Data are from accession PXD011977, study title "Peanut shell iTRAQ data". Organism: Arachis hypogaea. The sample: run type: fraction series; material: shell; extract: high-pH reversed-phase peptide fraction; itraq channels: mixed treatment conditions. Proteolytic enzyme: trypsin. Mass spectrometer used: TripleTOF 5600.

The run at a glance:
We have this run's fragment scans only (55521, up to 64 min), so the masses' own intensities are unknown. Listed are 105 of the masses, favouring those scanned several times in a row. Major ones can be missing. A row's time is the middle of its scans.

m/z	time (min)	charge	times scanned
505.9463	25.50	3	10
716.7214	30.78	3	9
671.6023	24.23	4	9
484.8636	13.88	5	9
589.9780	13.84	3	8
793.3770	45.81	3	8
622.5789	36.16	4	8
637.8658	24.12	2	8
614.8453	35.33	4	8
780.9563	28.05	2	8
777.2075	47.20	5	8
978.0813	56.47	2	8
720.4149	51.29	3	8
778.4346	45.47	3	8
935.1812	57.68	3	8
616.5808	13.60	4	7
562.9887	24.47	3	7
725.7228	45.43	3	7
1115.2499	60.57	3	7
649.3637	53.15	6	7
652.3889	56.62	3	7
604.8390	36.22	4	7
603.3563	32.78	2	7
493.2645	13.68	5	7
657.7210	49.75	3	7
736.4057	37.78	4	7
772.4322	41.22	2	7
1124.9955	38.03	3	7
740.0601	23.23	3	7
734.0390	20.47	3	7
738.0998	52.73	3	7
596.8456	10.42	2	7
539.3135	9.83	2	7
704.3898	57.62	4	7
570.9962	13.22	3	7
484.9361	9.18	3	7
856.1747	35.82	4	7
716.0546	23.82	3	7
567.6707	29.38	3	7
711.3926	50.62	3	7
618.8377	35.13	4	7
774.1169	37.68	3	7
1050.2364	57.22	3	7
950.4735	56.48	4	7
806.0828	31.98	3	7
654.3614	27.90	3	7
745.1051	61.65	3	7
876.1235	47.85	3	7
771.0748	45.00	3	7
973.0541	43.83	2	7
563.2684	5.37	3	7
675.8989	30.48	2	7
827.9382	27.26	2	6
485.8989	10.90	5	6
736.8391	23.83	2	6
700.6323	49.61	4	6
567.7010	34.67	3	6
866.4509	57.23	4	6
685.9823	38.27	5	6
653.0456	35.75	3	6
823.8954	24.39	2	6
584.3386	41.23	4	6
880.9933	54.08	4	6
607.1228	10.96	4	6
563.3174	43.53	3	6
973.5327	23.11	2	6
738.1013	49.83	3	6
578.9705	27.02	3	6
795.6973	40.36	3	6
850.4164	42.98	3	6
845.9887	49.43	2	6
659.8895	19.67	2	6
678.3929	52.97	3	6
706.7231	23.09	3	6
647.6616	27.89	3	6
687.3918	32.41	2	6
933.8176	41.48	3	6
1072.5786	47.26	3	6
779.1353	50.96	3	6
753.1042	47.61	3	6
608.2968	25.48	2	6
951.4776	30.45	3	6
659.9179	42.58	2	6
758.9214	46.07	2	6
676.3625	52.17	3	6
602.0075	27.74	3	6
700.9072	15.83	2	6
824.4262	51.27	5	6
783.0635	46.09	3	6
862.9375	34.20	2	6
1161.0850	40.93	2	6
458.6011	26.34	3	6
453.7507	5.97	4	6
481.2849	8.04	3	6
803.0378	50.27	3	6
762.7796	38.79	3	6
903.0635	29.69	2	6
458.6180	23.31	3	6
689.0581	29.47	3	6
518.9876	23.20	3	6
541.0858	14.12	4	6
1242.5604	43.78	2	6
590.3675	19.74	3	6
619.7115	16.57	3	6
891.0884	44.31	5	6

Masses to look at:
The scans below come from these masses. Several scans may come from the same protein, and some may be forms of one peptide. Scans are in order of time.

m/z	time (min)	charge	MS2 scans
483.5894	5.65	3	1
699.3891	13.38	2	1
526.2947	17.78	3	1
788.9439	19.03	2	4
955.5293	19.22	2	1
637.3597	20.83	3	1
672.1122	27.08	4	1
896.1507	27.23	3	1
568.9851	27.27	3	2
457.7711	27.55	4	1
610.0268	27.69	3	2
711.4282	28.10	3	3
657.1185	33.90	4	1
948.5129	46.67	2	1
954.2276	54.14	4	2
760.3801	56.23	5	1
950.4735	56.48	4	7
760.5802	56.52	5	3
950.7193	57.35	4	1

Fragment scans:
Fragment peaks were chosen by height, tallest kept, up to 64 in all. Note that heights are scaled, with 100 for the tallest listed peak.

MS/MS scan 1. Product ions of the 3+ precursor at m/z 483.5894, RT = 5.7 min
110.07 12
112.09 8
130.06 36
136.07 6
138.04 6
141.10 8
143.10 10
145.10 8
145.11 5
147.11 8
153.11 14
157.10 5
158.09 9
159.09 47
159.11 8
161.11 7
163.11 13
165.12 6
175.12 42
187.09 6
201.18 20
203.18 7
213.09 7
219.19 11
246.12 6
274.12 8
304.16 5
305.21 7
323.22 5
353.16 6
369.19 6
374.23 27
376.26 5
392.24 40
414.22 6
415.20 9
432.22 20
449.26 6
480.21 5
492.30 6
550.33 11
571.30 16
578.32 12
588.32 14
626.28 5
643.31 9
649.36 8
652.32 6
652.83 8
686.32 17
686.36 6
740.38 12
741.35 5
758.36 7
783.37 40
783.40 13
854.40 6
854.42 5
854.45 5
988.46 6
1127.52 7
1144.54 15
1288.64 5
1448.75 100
Peptide: (itraq8)-SWAPDRQER
Chance of being right: 0.99
Lower-ranked matches: none close
Annotation:
110.07 12 none
112.09 8 immonium R-NH3
130.06 36 none
136.07 6 none
138.04 6 none
141.10 8 none
143.10 10 none
145.10 8 none
145.11 5 none
147.11 8 none
153.11 14 none
157.10 5 none
158.09 9 y1-NH3
159.09 47 immonium W
159.11 8 none
161.11 7 none
163.11 13 none
165.12 6 none
175.12 42 y1
187.09 6 none
201.18 20 none
203.18 7 none
213.09 7 none
219.19 11 none
246.12 6 none
274.12 8 none
304.16 5 y2
305.21 7 cleaved tag
323.22 5 none
353.16 6 none
369.19 6 internal PDR
374.23 27 none
376.26 5 none
392.24 40 b1
414.22 6 none
415.20 9 y3-NH3
432.22 20 y3
449.26 6 none
480.21 5 none
492.30 6 none
550.33 11 a2
571.30 16 y4-NH3
578.32 12 b2
588.32 14 y4
626.28 5 none
643.31 9 none
649.36 8 b3
652.32 6 none
652.83 8 none
686.32 17 y5-NH3
686.36 6 none
740.38 12 none
741.35 5 none
758.36 7 none
783.37 40 y6-NH3
783.40 13 none
854.40 6 none
854.42 5 y7-NH3
854.45 5 none
988.46 6 none
1127.52 7 none
1144.54 15 none
1288.64 5 none
1448.75 100 p

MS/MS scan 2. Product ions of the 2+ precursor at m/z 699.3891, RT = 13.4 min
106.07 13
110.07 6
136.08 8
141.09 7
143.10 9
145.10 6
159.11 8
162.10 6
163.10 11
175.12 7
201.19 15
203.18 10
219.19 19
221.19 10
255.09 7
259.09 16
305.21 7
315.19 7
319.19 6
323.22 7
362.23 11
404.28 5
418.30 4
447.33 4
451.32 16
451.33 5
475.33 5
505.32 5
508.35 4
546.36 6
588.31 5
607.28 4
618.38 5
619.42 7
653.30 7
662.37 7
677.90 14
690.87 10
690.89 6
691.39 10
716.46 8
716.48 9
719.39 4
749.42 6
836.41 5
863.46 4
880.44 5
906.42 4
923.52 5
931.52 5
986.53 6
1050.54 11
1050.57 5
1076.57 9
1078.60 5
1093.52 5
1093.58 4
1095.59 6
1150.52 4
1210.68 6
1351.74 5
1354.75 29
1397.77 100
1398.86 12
Peptide: unknown

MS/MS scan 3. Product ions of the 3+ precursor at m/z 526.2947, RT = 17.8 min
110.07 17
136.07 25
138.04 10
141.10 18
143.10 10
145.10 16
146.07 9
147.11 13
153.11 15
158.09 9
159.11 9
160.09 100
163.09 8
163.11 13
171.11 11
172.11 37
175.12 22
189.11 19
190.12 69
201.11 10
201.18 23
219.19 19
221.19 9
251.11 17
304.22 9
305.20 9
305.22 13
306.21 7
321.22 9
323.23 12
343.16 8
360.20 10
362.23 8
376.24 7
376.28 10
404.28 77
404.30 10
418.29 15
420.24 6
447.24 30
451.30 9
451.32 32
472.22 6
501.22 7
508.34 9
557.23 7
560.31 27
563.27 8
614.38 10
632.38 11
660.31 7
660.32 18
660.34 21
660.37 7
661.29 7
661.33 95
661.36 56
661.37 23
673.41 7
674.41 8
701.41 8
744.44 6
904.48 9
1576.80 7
Peptide: (itraq8)-VPMSNALISGQR
Chance of being right: 0.99
Lower-ranked matches: none close
Annotation:
110.07 17 none
136.07 25 none
138.04 10 none
141.10 18 none
143.10 10 none
145.10 16 none
146.07 9 none
147.11 13 none
153.11 15 none
158.09 9 none
159.11 9 none
160.09 100 none
163.09 8 none
163.11 13 none
171.11 11 none
172.11 37 none
175.12 22 y1
189.11 19 none
190.12 69 none
201.11 10 none
201.18 23 none
219.19 19 none
221.19 9 none
251.11 17 none
304.22 9 none
305.20 9 none
305.22 13 none
306.21 7 none
321.22 9 none
323.23 12 none
343.16 8 none
360.20 10 y3
362.23 8 none
376.24 7 none
376.28 10 a1
404.28 77 b1
404.30 10 none
418.29 15 none
420.24 6 none
447.24 30 y4
451.30 9 none
451.32 32 none
472.22 6 none
501.22 7 none
508.34 9 none
557.23 7 none
560.31 27 y5
563.27 8 none
614.38 10 none
632.38 11 b3
660.31 7 none
660.32 18 none
660.34 21 none
660.37 7 none
661.29 7 none
661.33 95 none
661.36 56 none
661.37 23 none
673.41 7 none
674.41 8 none
701.41 8 none
744.44 6 y7
904.48 9 b6
1576.80 7 none

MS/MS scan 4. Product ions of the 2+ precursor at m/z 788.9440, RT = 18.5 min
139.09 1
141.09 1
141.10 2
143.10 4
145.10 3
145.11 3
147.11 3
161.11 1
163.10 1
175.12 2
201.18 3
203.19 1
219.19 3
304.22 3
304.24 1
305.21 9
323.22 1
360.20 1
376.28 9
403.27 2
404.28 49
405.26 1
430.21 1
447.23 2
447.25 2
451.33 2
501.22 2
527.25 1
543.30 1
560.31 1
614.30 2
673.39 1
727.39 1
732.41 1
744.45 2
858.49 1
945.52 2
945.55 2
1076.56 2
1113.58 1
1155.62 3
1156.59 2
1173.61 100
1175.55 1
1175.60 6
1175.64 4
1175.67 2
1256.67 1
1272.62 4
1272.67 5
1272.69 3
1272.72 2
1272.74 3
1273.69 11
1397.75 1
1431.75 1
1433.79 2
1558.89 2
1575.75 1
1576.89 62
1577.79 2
The same neutral mass as scan 3, in a different charge state. Shared peaks include that scan's b1, y1, y3, y4, y5 and y7.
Peptide: (itraq8)-VPMSNALISGQR
Chance of being right: 0.99
Lower-ranked matches: none close
Annotation:
139.09 1 none
141.09 1 none
141.10 2 none
143.10 4 none
145.10 3 none
145.11 3 none
147.11 3 none
161.11 1 none
163.10 1 none
175.12 2 y1
201.18 3 none
203.19 1 none
219.19 3 none
304.22 3 none
304.24 1 none
305.21 9 cleaved tag
323.22 1 none
360.20 1 y3
376.28 9 a1
403.27 2 none
404.28 49 b1
405.26 1 none
430.21 1 y4-NH3
447.23 2 y4
447.25 2 none
451.33 2 none
501.22 2 internal PMSNA
527.25 1 none
543.30 1 none
560.31 1 y5
614.30 2 internal PMSNAL
673.39 1 y6
727.39 1 none
732.41 1 none
744.45 2 y7
858.49 1 y8
945.52 2 y9
945.55 2 none
1076.56 2 y10
1113.58 1 none
1155.62 3 none
1156.59 2 y11-NH3
1173.61 100 y11
1175.55 1 none
1175.60 6 none
1175.64 4 none
1175.67 2 none
1256.67 1 none
1272.62 4 none
1272.67 5 none
1272.69 3 none
1272.72 2 none
1272.74 3 none
1273.69 11 none
1397.75 1 none
1431.75 1 none
1433.79 2 none
1558.89 2 none
1575.75 1 none
1576.89 62 p
1577.79 2 none

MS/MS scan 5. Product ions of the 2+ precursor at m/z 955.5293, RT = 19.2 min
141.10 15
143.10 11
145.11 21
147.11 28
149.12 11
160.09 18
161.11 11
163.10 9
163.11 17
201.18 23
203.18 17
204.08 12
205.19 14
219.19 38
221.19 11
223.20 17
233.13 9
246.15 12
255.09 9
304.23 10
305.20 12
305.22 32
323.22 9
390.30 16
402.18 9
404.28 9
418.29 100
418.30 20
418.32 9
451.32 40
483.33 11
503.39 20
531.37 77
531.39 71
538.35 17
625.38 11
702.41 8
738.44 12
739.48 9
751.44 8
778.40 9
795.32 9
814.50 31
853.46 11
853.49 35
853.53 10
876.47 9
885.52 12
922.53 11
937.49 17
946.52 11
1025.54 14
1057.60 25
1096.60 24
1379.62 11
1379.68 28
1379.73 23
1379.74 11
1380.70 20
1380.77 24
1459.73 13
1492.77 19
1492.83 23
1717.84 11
Peptide: (itraq8)-LLPADAGN(deam)DLSSK(itraq8)
Chance of being right: 0.90
Lower-ranked matches: none close
Annotation:
141.10 15 none
143.10 11 none
145.11 21 none
147.11 28 none
149.12 11 none
160.09 18 none
161.11 11 none
163.10 9 none
163.11 17 none
201.18 23 none
203.18 17 none
204.08 12 none
205.19 14 none
219.19 38 none
221.19 11 none
223.20 17 none
233.13 9 none
246.15 12 none
255.09 9 none
304.23 10 none
305.20 12 none
305.22 32 none
323.22 9 none
390.30 16 a1
402.18 9 none
404.28 9 none
418.29 100 b1
418.30 20 none
418.32 9 none
451.32 40 y1
483.33 11 none
503.39 20 a2
531.37 77 none
531.39 71 b2
538.35 17 y2
625.38 11 y3
702.41 8 none
738.44 12 none
739.48 9 none
751.44 8 none
778.40 9 none
795.32 9 none
814.50 31 b5
853.46 11 none
853.49 35 y5
853.53 10 none
876.47 9 none
885.52 12 b6
922.53 11 none
937.49 17 none
946.52 11 p-H2O(2+)
1025.54 14 y7
1057.60 25 b8
1096.60 24 y8
1379.62 11 none
1379.68 28 y11
1379.73 23 none
1379.74 11 none
1380.70 20 none
1380.77 24 none
1459.73 13 none
1492.77 19 y12
1492.83 23 none
1717.84 11 none

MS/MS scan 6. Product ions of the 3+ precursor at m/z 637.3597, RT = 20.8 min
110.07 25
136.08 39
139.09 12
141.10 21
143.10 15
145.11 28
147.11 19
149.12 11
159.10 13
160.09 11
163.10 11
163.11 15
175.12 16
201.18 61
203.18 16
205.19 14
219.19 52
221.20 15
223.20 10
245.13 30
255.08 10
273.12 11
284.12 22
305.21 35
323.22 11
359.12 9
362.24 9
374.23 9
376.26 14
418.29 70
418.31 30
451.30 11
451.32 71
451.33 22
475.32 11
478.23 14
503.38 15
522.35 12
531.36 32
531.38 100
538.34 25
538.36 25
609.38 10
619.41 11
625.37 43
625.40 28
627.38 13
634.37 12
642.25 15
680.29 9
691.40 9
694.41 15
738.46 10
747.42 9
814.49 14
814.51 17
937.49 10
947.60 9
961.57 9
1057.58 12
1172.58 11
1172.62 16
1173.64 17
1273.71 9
The same neutral mass as scan 5, in a different charge state, but 2 min later. Shared peaks include scan 5's b1, b2, b5, b8, y1, y2 and y3.
Peptide: (itraq8)-LLPADAGN(deam)DLSSK(itraq8)
Chance of being right: 0.95
Lower-ranked matches: none close
Annotation:
110.07 25 none
136.08 39 none
139.09 12 none
141.10 21 none
143.10 15 none
145.11 28 none
147.11 19 none
149.12 11 none
159.10 13 none
160.09 11 none
163.10 11 none
163.11 15 none
175.12 16 none
201.18 61 none
203.18 16 none
205.19 14 none
219.19 52 none
221.20 15 none
223.20 10 none
245.13 30 none
255.08 10 none
273.12 11 none
284.12 22 internal PAD
305.21 35 cleaved tag
323.22 11 none
359.12 9 none
362.24 9 none
374.23 9 none
376.26 14 none
418.29 70 b1
418.31 30 none
451.30 11 none
451.32 71 y1
451.33 22 none
475.32 11 none
478.23 14 none
503.38 15 a2
522.35 12 none
531.36 32 none
531.38 100 b2
538.34 25 y2
538.36 25 none
609.38 10 none
619.41 11 none
625.37 43 y3
625.40 28 none
627.38 13 none
634.37 12 none
642.25 15 none
680.29 9 none
691.40 9 none
694.41 15 none
738.46 10 y4
747.42 9 none
814.49 14 b5
814.51 17 none
937.49 10 none
947.60 9 none
961.57 9 none
1057.58 12 b8
1172.58 11 none
1172.62 16 b9
1173.64 17 none
1273.71 9 none

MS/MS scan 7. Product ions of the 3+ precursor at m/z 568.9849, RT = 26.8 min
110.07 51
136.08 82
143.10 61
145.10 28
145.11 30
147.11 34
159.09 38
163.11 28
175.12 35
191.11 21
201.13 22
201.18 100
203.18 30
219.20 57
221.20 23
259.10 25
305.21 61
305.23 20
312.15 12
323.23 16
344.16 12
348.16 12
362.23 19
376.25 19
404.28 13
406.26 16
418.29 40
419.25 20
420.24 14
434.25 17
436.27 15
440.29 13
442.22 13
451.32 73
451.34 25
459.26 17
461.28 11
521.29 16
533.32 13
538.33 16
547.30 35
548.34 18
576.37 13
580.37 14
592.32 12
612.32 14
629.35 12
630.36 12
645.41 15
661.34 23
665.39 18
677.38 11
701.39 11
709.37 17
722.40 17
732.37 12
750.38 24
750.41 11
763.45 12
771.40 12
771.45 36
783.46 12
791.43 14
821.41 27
Peptide: (itraq8)-TN(deam)ASAALAAGIFHR
Chance of being right: 0.50
Lower-ranked matches: none close
Annotation:
110.07 51 immonium H
136.08 82 none
143.10 61 none
145.10 28 none
145.11 30 none
147.11 34 none
159.09 38 none
163.11 28 none
175.12 35 y1
191.11 21 none
201.13 22 none
201.18 100 none
203.18 30 none
219.20 57 none
221.20 23 none
259.10 25 none
305.21 61 cleaved tag
305.23 20 none
312.15 12 none
323.23 16 none
344.16 12 none
348.16 12 none
362.23 19 none
376.25 19 none
404.28 13 none
406.26 16 b1
418.29 40 none
419.25 20 none
420.24 14 none
434.25 17 y8-NH3(2+)
436.27 15 none
440.29 13 none
442.22 13 y3-NH3
451.32 73 none
451.34 25 none
459.26 17 none
461.28 11 none
521.29 16 b2
533.32 13 none
538.33 16 none
547.30 35 none
548.34 18 none
576.37 13 none
580.37 14 none
592.32 12 b3
612.32 14 y5-NH3
629.35 12 y5
630.36 12 none
645.41 15 none
661.34 23 b4-H2O
665.39 18 none
677.38 11 none
701.39 11 none
709.37 17 none
722.40 17 none
732.37 12 b5-H2O
750.38 24 b5
750.41 11 none
763.45 12 none
771.40 12 none
771.45 36 none
783.46 12 none
791.43 14 none
821.41 27 b6

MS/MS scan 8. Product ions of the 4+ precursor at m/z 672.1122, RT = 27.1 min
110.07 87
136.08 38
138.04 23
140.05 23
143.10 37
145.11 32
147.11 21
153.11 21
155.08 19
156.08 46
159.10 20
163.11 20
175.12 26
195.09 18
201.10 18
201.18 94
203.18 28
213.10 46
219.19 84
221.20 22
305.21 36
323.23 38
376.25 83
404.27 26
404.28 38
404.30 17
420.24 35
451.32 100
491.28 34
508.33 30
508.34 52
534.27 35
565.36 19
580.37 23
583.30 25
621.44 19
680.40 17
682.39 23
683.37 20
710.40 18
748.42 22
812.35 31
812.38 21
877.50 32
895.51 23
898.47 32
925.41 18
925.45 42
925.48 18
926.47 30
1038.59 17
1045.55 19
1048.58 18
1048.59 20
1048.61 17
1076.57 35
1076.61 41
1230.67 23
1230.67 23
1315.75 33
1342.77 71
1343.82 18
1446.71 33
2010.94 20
Peptide: (itraq8)-VADGTFLEEPGSGAVATVDNK(itraq8)
Chance of being right: 0.80
Lower-ranked matches: none close
Annotation:
110.07 87 none
136.08 38 none
138.04 23 none
140.05 23 none
143.10 37 none
145.11 32 none
147.11 21 none
153.11 21 none
155.08 19 none
156.08 46 none
159.10 20 none
163.11 20 none
175.12 26 none
195.09 18 none
201.10 18 none
201.18 94 none
203.18 28 none
213.10 46 none
219.19 84 none
221.20 22 none
305.21 36 cleaved tag
323.23 38 none
376.25 83 none
404.27 26 none
404.28 38 b1
404.30 17 none
420.24 35 none
451.32 100 y1
491.28 34 none
508.33 30 none
508.34 52 none
534.27 35 none
565.36 19 y2
580.37 23 none
583.30 25 none
621.44 19 none
680.40 17 y3
682.39 23 none
683.37 20 none
710.40 18 y12(2+)
748.42 22 b5
812.35 31 none
812.38 21 none
877.50 32 none
895.51 23 none
898.47 32 none
925.41 18 none
925.45 42 none
925.48 18 none
926.47 30 none
1038.59 17 none
1045.55 19 none
1048.58 18 none
1048.59 20 none
1048.61 17 none
1076.57 35 none
1076.61 41 none
1230.67 23 none
1230.67 23 none
1315.75 33 none
1342.77 71 none
1343.82 18 none
1446.71 33 none
2010.94 20 none

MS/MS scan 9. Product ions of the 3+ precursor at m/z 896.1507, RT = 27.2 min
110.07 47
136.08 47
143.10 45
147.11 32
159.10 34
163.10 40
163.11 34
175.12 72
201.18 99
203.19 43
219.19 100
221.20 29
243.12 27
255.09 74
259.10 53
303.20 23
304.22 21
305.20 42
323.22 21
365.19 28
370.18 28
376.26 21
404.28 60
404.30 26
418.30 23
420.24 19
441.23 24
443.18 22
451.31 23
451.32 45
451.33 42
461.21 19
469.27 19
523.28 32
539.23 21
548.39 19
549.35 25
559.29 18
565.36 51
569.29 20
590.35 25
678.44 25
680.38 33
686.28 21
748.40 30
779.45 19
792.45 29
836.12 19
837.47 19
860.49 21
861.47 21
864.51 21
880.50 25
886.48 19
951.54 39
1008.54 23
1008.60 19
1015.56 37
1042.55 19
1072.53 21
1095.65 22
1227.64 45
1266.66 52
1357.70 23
Peptide: (itraq8)-VADGTFLEEPGSGAVATVDNK(itraq8) isolated at M+1
Chance of being right: 0.90
Lower-ranked matches: none close
Annotation:
110.07 47 none
136.08 47 none
143.10 45 none
147.11 32 none
159.10 34 none
163.10 40 none
163.11 34 none
175.12 72 none
201.18 99 none
203.19 43 none
219.19 100 none
221.20 29 none
243.12 27 none
255.09 74 none
259.10 53 none
303.20 23 none
304.22 21 none
305.20 42 none
323.22 21 none
365.19 28 none
370.18 28 none
376.26 21 none
404.28 60 b1
404.30 26 none
418.30 23 none
420.24 19 none
441.23 24 none
443.18 22 none
451.31 23 none
451.32 45 y1
451.33 42 none
461.21 19 none
469.27 19 none
523.28 32 none
539.23 21 none
548.39 19 none
549.35 25 none
559.29 18 none
565.36 51 y2
569.29 20 none
590.35 25 b3
678.44 25 none
680.38 33 y3
686.28 21 none
748.40 30 none
779.45 19 y4
792.45 29 none
836.12 19 none
837.47 19 none
860.49 21 none
861.47 21 none
864.51 21 none
880.50 25 y5
886.48 19 none
951.54 39 y6
1008.54 23 none
1008.60 19 none
1015.56 37 none
1042.55 19 none
1072.53 21 none
1095.65 22 none
1227.64 45 none
1266.66 52 b9
1357.70 23 none

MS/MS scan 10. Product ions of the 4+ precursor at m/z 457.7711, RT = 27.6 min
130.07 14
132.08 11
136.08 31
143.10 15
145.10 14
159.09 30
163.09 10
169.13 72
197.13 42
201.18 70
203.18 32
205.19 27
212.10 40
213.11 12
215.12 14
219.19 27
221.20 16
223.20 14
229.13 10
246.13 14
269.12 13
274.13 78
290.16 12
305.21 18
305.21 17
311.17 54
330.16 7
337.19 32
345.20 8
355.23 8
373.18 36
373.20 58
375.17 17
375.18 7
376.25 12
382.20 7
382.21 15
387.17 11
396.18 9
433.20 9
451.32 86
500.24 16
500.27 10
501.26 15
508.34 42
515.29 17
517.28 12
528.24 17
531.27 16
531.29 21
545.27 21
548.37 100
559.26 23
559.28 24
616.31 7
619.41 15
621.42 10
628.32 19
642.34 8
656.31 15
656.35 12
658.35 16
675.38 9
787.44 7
Peptide: LGPNYLQIPVNAPK(itraq8)
Chance of being right: 0.55
Lower-ranked matches: LGPNYLQLPVNAPK(itraq8), 0.25
Mass alone cannot separate the I and L versions.
Annotation (best match):
130.07 14 none
132.08 11 none
136.08 31 immonium Y
143.10 15 none
145.10 14 none
159.09 30 none
163.09 10 none
169.13 72 none
197.13 42 none
201.18 70 none
203.18 32 none
205.19 27 none
212.10 40 none
213.11 12 none
215.12 14 none
219.19 27 none
221.20 16 none
223.20 14 none
229.13 10 none
246.13 14 none
269.12 13 internal GPN
274.13 78 none
290.16 12 none
305.21 18 cleaved tag
305.21 17 none
311.17 54 internal PVN
330.16 7 none
337.19 32 none
345.20 8 none
355.23 8 none
373.18 36 none
373.20 58 none
375.17 17 internal PNY
375.18 7 none
376.25 12 none
382.20 7 none
382.21 15 b4
387.17 11 none
396.18 9 none
433.20 9 none
451.32 86 y1
500.24 16 none
500.27 10 none
501.26 15 none
508.34 42 none
515.29 17 none
517.28 12 none
528.24 17 b5-NH3
531.27 16 none
531.29 21 none
545.27 21 b5
548.37 100 y2
559.26 23 none
559.28 24 none
616.31 7 internal PNYLQ
619.41 15 y3
621.42 10 none
628.32 19 none
642.34 8 none
656.31 15 none
656.35 12 none
658.35 16 b6
675.38 9 none
787.44 7 none

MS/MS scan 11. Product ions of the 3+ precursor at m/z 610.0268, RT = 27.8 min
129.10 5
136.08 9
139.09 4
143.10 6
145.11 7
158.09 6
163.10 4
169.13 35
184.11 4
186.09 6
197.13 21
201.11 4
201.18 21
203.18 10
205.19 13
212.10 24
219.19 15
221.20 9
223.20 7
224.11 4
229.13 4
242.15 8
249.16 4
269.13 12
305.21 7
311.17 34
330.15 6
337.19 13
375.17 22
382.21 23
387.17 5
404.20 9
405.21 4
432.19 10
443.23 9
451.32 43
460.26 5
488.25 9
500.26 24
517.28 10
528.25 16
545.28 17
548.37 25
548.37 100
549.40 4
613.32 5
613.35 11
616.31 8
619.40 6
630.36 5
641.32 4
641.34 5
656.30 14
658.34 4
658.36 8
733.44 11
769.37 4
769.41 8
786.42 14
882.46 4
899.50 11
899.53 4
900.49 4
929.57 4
Peptide: LGPNYLQIPVNAPK(itraq8)
Chance of being right: 0.70
Lower-ranked matches: LGPNYLQLPVNAPK(itraq8), 0.30
Mass alone cannot separate the I and L versions.
Annotation (best match):
129.10 5 none
136.08 9 immonium Y
139.09 4 none
143.10 6 none
145.11 7 none
158.09 6 none
163.10 4 none
169.13 35 none
184.11 4 none
186.09 6 none
197.13 21 none
201.11 4 none
201.18 21 none
203.18 10 none
205.19 13 none
212.10 24 none
219.19 15 none
221.20 9 none
223.20 7 none
224.11 4 none
229.13 4 none
242.15 8 none
249.16 4 none
269.13 12 internal GPN
305.21 7 cleaved tag
311.17 34 internal PVN
330.15 6 none
337.19 13 none
375.17 22 internal PNY
382.21 23 b4
387.17 5 none
404.20 9 none
405.21 4 internal YLQ
432.19 10 internal GPNY
443.23 9 none
451.32 43 y1
460.26 5 none
488.25 9 internal PNYL
500.26 24 none
517.28 10 a5
528.25 16 b5-NH3
545.28 17 b5
548.37 25 none
548.37 100 y2
549.40 4 none
613.32 5 none
613.35 11 none
616.31 8 internal PNYLQ
619.40 6 y3
630.36 5 a6
641.32 4 none
641.34 5 b6-NH3
656.30 14 none
658.34 4 none
658.36 8 b6
733.44 11 y4
769.37 4 none
769.41 8 none
786.42 14 b7
882.46 4 b8-NH3
899.50 11 b8
899.53 4 none
900.49 4 none
929.57 4 y6

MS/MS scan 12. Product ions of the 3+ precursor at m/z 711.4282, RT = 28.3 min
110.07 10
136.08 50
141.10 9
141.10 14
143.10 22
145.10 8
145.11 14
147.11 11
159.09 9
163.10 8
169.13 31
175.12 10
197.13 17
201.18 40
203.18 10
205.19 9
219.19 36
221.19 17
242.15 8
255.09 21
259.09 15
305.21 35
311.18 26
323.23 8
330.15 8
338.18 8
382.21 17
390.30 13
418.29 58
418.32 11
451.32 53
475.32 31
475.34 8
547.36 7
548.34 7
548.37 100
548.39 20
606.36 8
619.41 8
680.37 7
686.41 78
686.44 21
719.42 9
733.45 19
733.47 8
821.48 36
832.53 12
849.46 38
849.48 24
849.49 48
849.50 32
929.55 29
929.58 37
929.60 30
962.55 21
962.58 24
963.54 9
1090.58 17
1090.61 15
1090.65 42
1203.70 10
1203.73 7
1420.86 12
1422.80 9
Peptide: (itraq8)-LGPNYLQIPVNAPK(itraq8)
Chance of being right: 0.75
Lower-ranked matches: (itraq8)-LGPNYLQLPVNAPK(itraq8), 0.25
Mass alone cannot separate the I and L versions.
Annotation (best match):
110.07 10 none
136.08 50 immonium Y
141.10 9 none
141.10 14 none
143.10 22 none
145.10 8 none
145.11 14 none
147.11 11 none
159.09 9 none
163.10 8 none
169.13 31 none
175.12 10 none
197.13 17 none
201.18 40 none
203.18 10 none
205.19 9 none
219.19 36 none
221.19 17 none
242.15 8 none
255.09 21 none
259.09 15 none
305.21 35 cleaved tag
311.18 26 none
323.23 8 none
330.15 8 none
338.18 8 none
382.21 17 internal PVNA
390.30 13 a1
418.29 58 b1
418.32 11 none
451.32 53 y1
475.32 31 b2
475.34 8 none
547.36 7 none
548.34 7 none
548.37 100 y2
548.39 20 none
606.36 8 none
619.41 8 y3
680.37 7 none
686.41 78 b4
686.44 21 none
719.42 9 none
733.45 19 y4
733.47 8 none
821.48 36 a5
832.53 12 y5
849.46 38 none
849.48 24 b5
849.49 48 none
849.50 32 none
929.55 29 none
929.58 37 y6
929.60 30 none
962.55 21 b6
962.58 24 none
963.54 9 none
1090.58 17 none
1090.61 15 b7
1090.65 42 none
1203.70 10 b8
1203.73 7 none
1420.86 12 none
1422.80 9 none

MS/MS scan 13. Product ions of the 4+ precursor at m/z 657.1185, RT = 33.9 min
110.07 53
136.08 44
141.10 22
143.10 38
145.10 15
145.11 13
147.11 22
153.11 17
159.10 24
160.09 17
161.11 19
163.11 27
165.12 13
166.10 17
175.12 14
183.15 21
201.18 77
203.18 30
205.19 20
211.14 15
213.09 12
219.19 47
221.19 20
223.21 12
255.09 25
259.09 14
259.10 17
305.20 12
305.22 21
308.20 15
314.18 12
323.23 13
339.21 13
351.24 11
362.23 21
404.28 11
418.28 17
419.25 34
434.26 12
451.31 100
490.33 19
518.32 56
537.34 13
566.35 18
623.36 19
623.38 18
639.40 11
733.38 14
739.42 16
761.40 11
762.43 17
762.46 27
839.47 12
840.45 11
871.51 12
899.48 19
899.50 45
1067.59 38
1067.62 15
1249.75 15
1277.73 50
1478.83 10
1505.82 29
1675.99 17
Peptide: none found

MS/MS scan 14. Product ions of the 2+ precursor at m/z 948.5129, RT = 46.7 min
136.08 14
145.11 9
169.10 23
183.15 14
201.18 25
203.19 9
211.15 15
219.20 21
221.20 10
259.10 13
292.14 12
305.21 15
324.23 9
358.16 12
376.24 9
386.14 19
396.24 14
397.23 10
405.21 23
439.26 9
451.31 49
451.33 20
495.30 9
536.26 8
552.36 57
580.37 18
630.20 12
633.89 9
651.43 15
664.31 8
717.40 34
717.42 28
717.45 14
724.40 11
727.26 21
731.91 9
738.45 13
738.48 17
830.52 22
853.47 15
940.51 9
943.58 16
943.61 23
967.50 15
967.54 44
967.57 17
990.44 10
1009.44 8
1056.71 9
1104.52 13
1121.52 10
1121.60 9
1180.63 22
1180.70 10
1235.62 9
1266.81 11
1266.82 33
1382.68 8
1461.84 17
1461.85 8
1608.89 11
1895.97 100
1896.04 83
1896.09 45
Peptide: no confident match

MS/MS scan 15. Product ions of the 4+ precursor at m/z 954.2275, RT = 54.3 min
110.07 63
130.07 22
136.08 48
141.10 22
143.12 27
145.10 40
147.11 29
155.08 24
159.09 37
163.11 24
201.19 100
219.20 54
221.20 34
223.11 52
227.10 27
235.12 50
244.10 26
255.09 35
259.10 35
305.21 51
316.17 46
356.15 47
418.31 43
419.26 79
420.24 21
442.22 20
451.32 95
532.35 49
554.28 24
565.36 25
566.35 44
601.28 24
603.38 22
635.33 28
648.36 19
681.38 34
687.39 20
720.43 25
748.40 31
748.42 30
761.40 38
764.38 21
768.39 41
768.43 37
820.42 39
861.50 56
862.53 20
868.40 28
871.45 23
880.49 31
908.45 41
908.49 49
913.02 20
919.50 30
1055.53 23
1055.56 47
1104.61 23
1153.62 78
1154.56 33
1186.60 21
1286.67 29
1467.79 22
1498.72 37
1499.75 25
Peptide: (itraq8)-NIDNFFAENEMLAFSM(ox)HVVPGISYSNDK(itraq8)
Chance of being right: 0.55
Lower-ranked matches: (itraq8)-NIDNFFAENEM(ox)LAFSMHVVPGISYSNDK(itraq8), 0.35
Positional isomers that this scan does not fully resolve.
Annotation (best match):
110.07 63 immonium H
130.07 22 none
136.08 48 immonium Y
141.10 22 none
143.12 27 none
145.10 40 none
147.11 29 none
155.08 24 none
159.09 37 none
163.11 24 none
201.19 100 none
219.20 54 none
221.20 34 none
223.11 52 none
227.10 27 none
235.12 50 none
244.10 26 none
255.09 35 none
259.10 35 none
305.21 51 none
316.17 46 internal MLA
356.15 47 none
418.31 43 none
419.26 79 b1
420.24 21 none
442.22 20 none
451.32 95 y1
532.35 49 b2
554.28 24 none
565.36 25 none
566.35 44 y2
601.28 24 none
603.38 22 none
635.33 28 none
648.36 19 none
681.38 34 none
687.39 20 none
720.43 25 none
748.40 31 none
748.42 30 none
761.40 38 b4
764.38 21 none
768.39 41 none
768.43 37 none
820.42 39 none
861.50 56 none
862.53 20 none
868.40 28 none
871.45 23 none
880.49 31 a5
908.45 41 none
908.49 49 b5
913.02 20 none
919.50 30 none
1055.53 23 none
1055.56 47 b6
1104.61 23 none
1153.62 78 none
1154.56 33 none
1186.60 21 none
1286.67 29 none
1467.79 22 none
1498.72 37 b10
1499.75 25 none

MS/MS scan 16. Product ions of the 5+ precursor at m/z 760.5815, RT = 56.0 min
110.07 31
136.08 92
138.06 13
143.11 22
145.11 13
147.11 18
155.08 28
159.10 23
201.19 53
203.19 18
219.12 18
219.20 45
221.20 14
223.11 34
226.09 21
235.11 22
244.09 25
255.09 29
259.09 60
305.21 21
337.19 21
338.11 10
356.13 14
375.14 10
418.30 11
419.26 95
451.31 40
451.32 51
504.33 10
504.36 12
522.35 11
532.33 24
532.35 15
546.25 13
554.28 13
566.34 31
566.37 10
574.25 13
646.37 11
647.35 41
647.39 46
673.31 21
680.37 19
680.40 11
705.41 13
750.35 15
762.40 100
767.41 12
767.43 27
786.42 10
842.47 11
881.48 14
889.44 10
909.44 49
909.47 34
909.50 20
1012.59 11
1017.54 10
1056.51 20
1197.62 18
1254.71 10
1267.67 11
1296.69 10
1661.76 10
Peptide: (itraq8)-NIDN(deam)FFAENEMLAFSMHVVPGISYSNDK(itraq8)
Chance of being right: 0.90
Lower-ranked matches: none close
Annotation:
110.07 31 immonium H
136.08 92 immonium Y
138.06 13 none
143.11 22 none
145.11 13 none
147.11 18 none
155.08 28 none
159.10 23 none
201.19 53 none
203.19 18 none
219.12 18 none
219.20 45 none
221.20 14 none
223.11 34 none
226.09 21 none
235.11 22 none
244.09 25 none
255.09 29 none
259.09 60 none
305.21 21 none
337.19 21 none
338.11 10 none
356.13 14 none
375.14 10 internal NEM
418.30 11 none
419.26 95 b1
451.31 40 none
451.32 51 y1
504.33 10 none
504.36 12 a2
522.35 11 none
532.33 24 b2
532.35 15 none
546.25 13 none
554.28 13 none
566.34 31 y2
566.37 10 none
574.25 13 none
646.37 11 none
647.35 41 none
647.39 46 none
673.31 21 none
680.37 19 none
680.40 11 y3
705.41 13 none
750.35 15 none
762.40 100 b4
767.41 12 y18(3+)
767.43 27 y4
786.42 10 none
842.47 11 none
881.48 14 none
889.44 10 none
909.44 49 none
909.47 34 b5
909.50 20 none
1012.59 11 none
1017.54 10 y6
1056.51 20 b6
1197.62 18 none
1254.71 10 none
1267.67 11 y9-NH3
1296.69 10 none
1661.76 10 none

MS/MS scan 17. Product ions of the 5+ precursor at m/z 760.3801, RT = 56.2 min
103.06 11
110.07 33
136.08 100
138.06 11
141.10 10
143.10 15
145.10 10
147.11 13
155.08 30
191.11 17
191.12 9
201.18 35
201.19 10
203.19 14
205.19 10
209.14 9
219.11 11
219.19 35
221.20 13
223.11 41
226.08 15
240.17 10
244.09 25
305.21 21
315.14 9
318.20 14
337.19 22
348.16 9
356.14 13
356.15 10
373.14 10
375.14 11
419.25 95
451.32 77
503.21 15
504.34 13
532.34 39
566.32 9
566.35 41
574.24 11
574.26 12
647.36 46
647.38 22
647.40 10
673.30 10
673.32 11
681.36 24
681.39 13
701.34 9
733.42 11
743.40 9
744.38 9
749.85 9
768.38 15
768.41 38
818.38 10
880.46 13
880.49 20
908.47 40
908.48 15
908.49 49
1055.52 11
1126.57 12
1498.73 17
Against scan 16, the neutral mass is about 1.01 Da lighter. Shared peaks include scan 16's b1, b2, y1 and y2. Shifted by that mass: that scan's b5 to 908.48.
Peptide: (itraq8)-NIDNFFAENEMLAFSMHVVPGISYSNDK(itraq8)
Chance of being right: 0.90
Lower-ranked matches: none close
Annotation:
103.06 11 none
110.07 33 immonium H
136.08 100 immonium Y
138.06 11 none
141.10 10 none
143.10 15 none
145.10 10 none
147.11 13 none
155.08 30 none
191.11 17 none
191.12 9 none
201.18 35 none
201.19 10 none
203.19 14 none
205.19 10 none
209.14 9 none
219.11 11 none
219.19 35 none
221.20 13 none
223.11 41 none
226.08 15 none
240.17 10 none
244.09 25 none
305.21 21 cleaved tag
315.14 9 none
318.20 14 none
337.19 22 none
348.16 9 none
356.14 13 internal SMH
356.15 10 none
373.14 10 none
375.14 11 none
419.25 95 b1
451.32 77 y1
503.21 15 none
504.34 13 a2
532.34 39 b2
566.32 9 none
566.35 41 y2
574.24 11 none
574.26 12 none
647.36 46 b3
647.38 22 none
647.40 10 none
673.30 10 none
673.32 11 none
681.36 24 none
681.39 13 none
701.34 9 none
733.42 11 none
743.40 9 b4-H2O
744.38 9 b4-NH3
749.85 9 none
768.38 15 none
768.41 38 none
818.38 10 none
880.46 13 none
880.49 20 none
908.47 40 none
908.48 15 b5
908.49 49 none
1055.52 11 none
1126.57 12 b7
1498.73 17 b10

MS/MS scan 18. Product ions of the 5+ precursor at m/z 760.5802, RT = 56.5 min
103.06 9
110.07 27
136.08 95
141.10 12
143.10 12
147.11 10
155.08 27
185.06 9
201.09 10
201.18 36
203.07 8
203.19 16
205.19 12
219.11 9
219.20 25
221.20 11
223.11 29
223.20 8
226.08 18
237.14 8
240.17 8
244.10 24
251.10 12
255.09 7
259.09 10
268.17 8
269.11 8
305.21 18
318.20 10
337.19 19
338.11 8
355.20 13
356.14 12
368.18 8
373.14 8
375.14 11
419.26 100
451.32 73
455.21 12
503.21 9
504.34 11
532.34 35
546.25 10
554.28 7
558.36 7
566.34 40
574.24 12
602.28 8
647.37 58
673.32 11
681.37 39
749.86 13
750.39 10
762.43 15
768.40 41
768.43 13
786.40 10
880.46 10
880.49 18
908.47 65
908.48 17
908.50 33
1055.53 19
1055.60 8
Same precursor as scan 16. A modification may sit on another residue here, which would move the fragments between the two sites. Shared peaks include that scan's b1, b2, y1 and y2.
Peptide: (itraq8)-NIDNFFAENEMLAFSMHVVPGISYSN(deam)DK(itraq8)
Chance of being right: 0.90
Lower-ranked matches: none close
Annotation:
103.06 9 none
110.07 27 immonium H
136.08 95 immonium Y
141.10 12 none
143.10 12 none
147.11 10 none
155.08 27 none
185.06 9 none
201.09 10 internal AE
201.18 36 none
203.07 8 internal SN(deam)
203.19 16 none
205.19 12 none
219.11 9 internal FA
219.20 25 none
221.20 11 none
223.11 29 none
223.20 8 none
226.08 18 none
237.14 8 none
240.17 8 none
244.10 24 none
251.10 12 internal SY
255.09 7 none
259.09 10 none
268.17 8 internal PGI
269.11 8 internal MH
305.21 18 cleaved tag
318.20 10 none
337.19 19 none
338.11 8 none
355.20 13 none
356.14 12 internal SMH
368.18 8 internal MHV
373.14 8 internal ENE
375.14 11 none
419.26 100 b1
451.32 73 y1
455.21 12 internal SMHV
503.21 9 none
504.34 11 a2
532.34 35 b2
546.25 10 none
554.28 7 none
558.36 7 none
566.34 40 y2
574.24 12 none
602.28 8 none
647.37 58 b3
673.32 11 none
681.37 39 y3
749.86 13 none
750.39 10 y4-H2O
762.43 15 none
768.40 41 y4
768.43 13 none
786.40 10 none
880.46 10 none
880.49 18 none
908.47 65 b5
908.48 17 none
908.50 33 none
1055.53 19 b6
1055.60 8 none

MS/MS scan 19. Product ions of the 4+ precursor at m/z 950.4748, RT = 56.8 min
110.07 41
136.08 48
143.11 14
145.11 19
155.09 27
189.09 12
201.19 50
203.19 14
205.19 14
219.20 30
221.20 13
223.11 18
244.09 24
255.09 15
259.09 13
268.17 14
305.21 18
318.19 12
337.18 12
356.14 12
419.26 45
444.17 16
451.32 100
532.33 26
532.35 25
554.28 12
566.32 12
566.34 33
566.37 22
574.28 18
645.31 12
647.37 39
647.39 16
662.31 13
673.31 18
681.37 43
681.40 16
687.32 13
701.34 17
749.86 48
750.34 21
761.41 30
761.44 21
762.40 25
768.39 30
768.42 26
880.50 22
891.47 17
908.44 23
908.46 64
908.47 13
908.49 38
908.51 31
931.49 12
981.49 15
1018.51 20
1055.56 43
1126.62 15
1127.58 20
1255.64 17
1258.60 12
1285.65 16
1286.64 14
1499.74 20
Same neutral mass as scan 16, in a different charge state. A modification may sit on another residue here, which would move the fragments between the two sites. Recurring here: scan 16's b2, y1 and y2.
Peptide: (itraq8)-NIDNFFAENEMLAFSMHVVPGISYSN(deam)DK(itraq8)
Chance of being right: 0.90
Lower-ranked matches: none close
Annotation:
110.07 41 immonium H
136.08 48 immonium Y
143.11 14 none
145.11 19 none
155.09 27 none
189.09 12 none
201.19 50 none
203.19 14 none
205.19 14 none
219.20 30 none
221.20 13 none
223.11 18 none
244.09 24 none
255.09 15 none
259.09 13 none
268.17 14 none
305.21 18 none
318.19 12 none
337.18 12 none
356.14 12 internal SMH
419.26 45 none
444.17 16 internal AENE
451.32 100 y1
532.33 26 b2
532.35 25 none
554.28 12 none
566.32 12 none
566.34 33 y2
566.37 22 none
574.28 18 none
645.31 12 none
647.37 39 b3
647.39 16 none
662.31 13 none
673.31 18 none
681.37 43 y3
681.40 16 none
687.32 13 none
701.34 17 none
749.86 48 none
750.34 21 none
761.41 30 b4
761.44 21 none
762.40 25 none
768.39 30 y4
768.42 26 none
880.50 22 none
891.47 17 b5-NH3
908.44 23 none
908.46 64 none
908.47 13 b5
908.49 38 none
908.51 31 none
931.49 12 none
981.49 15 none
1018.51 20 y6
1055.56 43 b6
1126.62 15 none
1127.58 20 none
1255.64 17 b8
1258.60 12 none
1285.65 16 y9
1286.64 14 none
1499.74 20 none

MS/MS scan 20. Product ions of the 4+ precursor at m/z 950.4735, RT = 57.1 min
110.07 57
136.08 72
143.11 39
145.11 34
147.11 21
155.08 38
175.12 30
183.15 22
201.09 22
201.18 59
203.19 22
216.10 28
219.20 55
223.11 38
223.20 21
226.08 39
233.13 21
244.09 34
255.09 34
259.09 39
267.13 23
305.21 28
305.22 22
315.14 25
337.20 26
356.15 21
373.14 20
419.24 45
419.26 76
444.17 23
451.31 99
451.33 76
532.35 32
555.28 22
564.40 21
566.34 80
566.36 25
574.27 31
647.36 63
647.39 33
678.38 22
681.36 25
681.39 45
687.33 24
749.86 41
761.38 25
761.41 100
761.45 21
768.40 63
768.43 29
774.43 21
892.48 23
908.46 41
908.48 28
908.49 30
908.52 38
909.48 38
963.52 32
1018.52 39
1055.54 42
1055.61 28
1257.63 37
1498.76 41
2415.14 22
The same neutral mass as scan 18, at another charge. Recurring here: that scan's b1, b3, b5, b6, y1, y2, y3 and y4.
Peptide: (itraq8)-NIDNFFAENEMLAFSMHVVPGISYSN(deam)DK(itraq8)
Chance of being right: 0.90
Lower-ranked matches: none close
Annotation:
110.07 57 immonium H
136.08 72 none
143.11 39 none
145.11 34 none
147.11 21 none
155.08 38 none
175.12 30 none
183.15 22 none
201.09 22 none
201.18 59 none
203.19 22 none
216.10 28 none
219.20 55 none
223.11 38 none
223.20 21 none
226.08 39 none
233.13 21 none
244.09 34 none
255.09 34 none
259.09 39 none
267.13 23 none
305.21 28 none
305.22 22 none
315.14 25 none
337.20 26 none
356.15 21 none
373.14 20 internal ENE
419.24 45 none
419.26 76 b1
444.17 23 internal AENE
451.31 99 y1
451.33 76 none
532.35 32 none
555.28 22 none
564.40 21 none
566.34 80 y2
566.36 25 none
574.27 31 none
647.36 63 b3
647.39 33 none
678.38 22 none
681.36 25 y3
681.39 45 none
687.33 24 none
749.86 41 none
761.38 25 none
761.41 100 b4
761.45 21 none
768.40 63 y4
768.43 29 none
774.43 21 none
892.48 23 none
908.46 41 none
908.48 28 b5
908.49 30 none
908.52 38 none
909.48 38 none
963.52 32 none
1018.52 39 y6
1055.54 42 b6
1055.61 28 none
1257.63 37 b19(2+)
1498.76 41 none
2415.14 22 b18

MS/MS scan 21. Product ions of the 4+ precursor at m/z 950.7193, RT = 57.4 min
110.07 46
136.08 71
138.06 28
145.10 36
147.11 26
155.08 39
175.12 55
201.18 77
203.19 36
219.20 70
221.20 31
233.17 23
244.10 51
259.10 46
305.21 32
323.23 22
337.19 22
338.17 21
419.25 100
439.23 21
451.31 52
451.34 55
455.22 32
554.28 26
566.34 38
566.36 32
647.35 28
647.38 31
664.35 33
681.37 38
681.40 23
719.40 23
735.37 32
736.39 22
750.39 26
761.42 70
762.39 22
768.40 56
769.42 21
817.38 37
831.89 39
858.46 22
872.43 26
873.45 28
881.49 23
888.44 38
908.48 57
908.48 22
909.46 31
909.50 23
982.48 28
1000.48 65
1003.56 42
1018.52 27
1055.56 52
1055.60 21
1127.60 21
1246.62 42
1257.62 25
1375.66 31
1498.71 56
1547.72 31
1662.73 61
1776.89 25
Peptide: (itraq8)-NIDNFFAENEMLAFSMHVVPGISYSN(deam)DK(itraq8) isolated at M+1
Chance of being right: 0.75
Lower-ranked matches: none close
Annotation:
110.07 46 immonium H
136.08 71 immonium Y
138.06 28 none
145.10 36 none
147.11 26 none
155.08 39 none
175.12 55 none
201.18 77 none
203.19 36 none
219.20 70 none
221.20 31 none
233.17 23 none
244.10 51 none
259.10 46 none
305.21 32 cleaved tag
323.23 22 none
337.19 22 none
338.17 21 none
419.25 100 b1
439.23 21 none
451.31 52 y1
451.34 55 none
455.22 32 none
554.28 26 none
566.34 38 y2
566.36 32 none
647.35 28 none
647.38 31 b3
664.35 33 y3-NH3
681.37 38 y3
681.40 23 none
719.40 23 none
735.37 32 none
736.39 22 none
750.39 26 y4-H2O
761.42 70 b4
762.39 22 none
768.40 56 y4
769.42 21 none
817.38 37 none
831.89 39 none
858.46 22 none
872.43 26 none
873.45 28 none
881.49 23 none
888.44 38 none
908.48 57 b5
908.48 22 none
909.46 31 none
909.50 23 none
982.48 28 none
1000.48 65 y6-H2O
1003.56 42 none
1018.52 27 y6
1055.56 52 b6
1055.60 21 none
1127.60 21 none
1246.62 42 none
1257.62 25 b19(2+)
1375.66 31 none
1498.71 56 b10
1547.72 31 none
1662.73 61 none
1776.89 25 none

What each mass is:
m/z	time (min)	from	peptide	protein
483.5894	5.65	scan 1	(itraq8)-SWAPDRQER	Catalase (A0A445BRP0)
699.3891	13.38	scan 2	no label	-
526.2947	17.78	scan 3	(itraq8)-VPMSNALISGQR	Catalase (A0A445BRP0)
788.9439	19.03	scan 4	(itraq8)-VPMSNALISGQR	Catalase (A0A445BRP0)
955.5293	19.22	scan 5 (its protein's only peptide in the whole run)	(itraq8)-LLPADAGN(deam)DLSSK(itraq8)	Aspergillus nuclease S1 (A0A445D038) (rests on one peptide)
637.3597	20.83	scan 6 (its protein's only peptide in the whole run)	(itraq8)-LLPADAGN(deam)DLSSK(itraq8)	Aspergillus nuclease S1 (A0A445D038) (rests on one peptide)
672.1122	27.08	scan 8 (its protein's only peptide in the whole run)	(itraq8)-VADGTFLEEPGSGAVATVDNK(itraq8) (uncertain)	HMA domain-containing protein (A0A445DML3), if the peptide is right (rests on one peptide)
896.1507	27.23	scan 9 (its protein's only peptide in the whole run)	(itraq8)-VADGTFLEEPGSGAVATVDNK(itraq8) isolated at M+1	HMA domain-containing protein (A0A445DML3) (rests on one peptide)
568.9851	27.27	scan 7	(itraq8)-TN(deam)ASAALAAGIFHR (uncertain)	Imidazole glycerol phosphate synthase hisHF (A0A445C3F2), if the peptide is right
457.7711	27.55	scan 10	LGPNYLQIPVNAPK(itraq8) (I or L uncertain)	Catalase (A0A445BRP0)
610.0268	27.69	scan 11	LGPNYLQIPVNAPK(itraq8) (I or L uncertain)	Catalase (A0A445BRP0)
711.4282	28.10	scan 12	(itraq8)-LGPNYLQIPVNAPK(itraq8) (I or L uncertain)	Catalase (A0A445BRP0)
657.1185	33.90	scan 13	no label	-
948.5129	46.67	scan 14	no label	-
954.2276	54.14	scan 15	(itraq8)-NIDNFFAENEMLAFSM(ox)HVVPGISYSNDK(itraq8) (site uncertain)	Catalase (A0A445BRP0)
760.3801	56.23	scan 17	(itraq8)-NIDNFFAENEMLAFSMHVVPGISYSNDK(itraq8)	Catalase (A0A445BRP0)
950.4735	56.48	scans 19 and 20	(itraq8)-NIDNFFAENEMLAFSMHVVPGISYSN(deam)DK(itraq8)	Catalase (A0A445BRP0)
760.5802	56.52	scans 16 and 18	(itraq8)-NIDNFFAENEMLAFSMHVVPGISYSN(deam)DK(itraq8)	Catalase (A0A445BRP0)
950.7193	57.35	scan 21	(itraq8)-NIDNFFAENEMLAFSMHVVPGISYSN(deam)DK(itraq8) isolated at M+1 (uncertain)	Catalase (A0A445BRP0), if the peptide is right

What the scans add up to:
- Scans 1, 3, 4, 10, 11, 12, 15, 16, 17, 18, 19 and 20: 4 peptides of Catalase (Ahy_A08g037744, A0A445BRP0). These scans cover residues 311-338, 355-368, 405-416 and 436-444 of its 491 residues. Scan 21 may belong here too.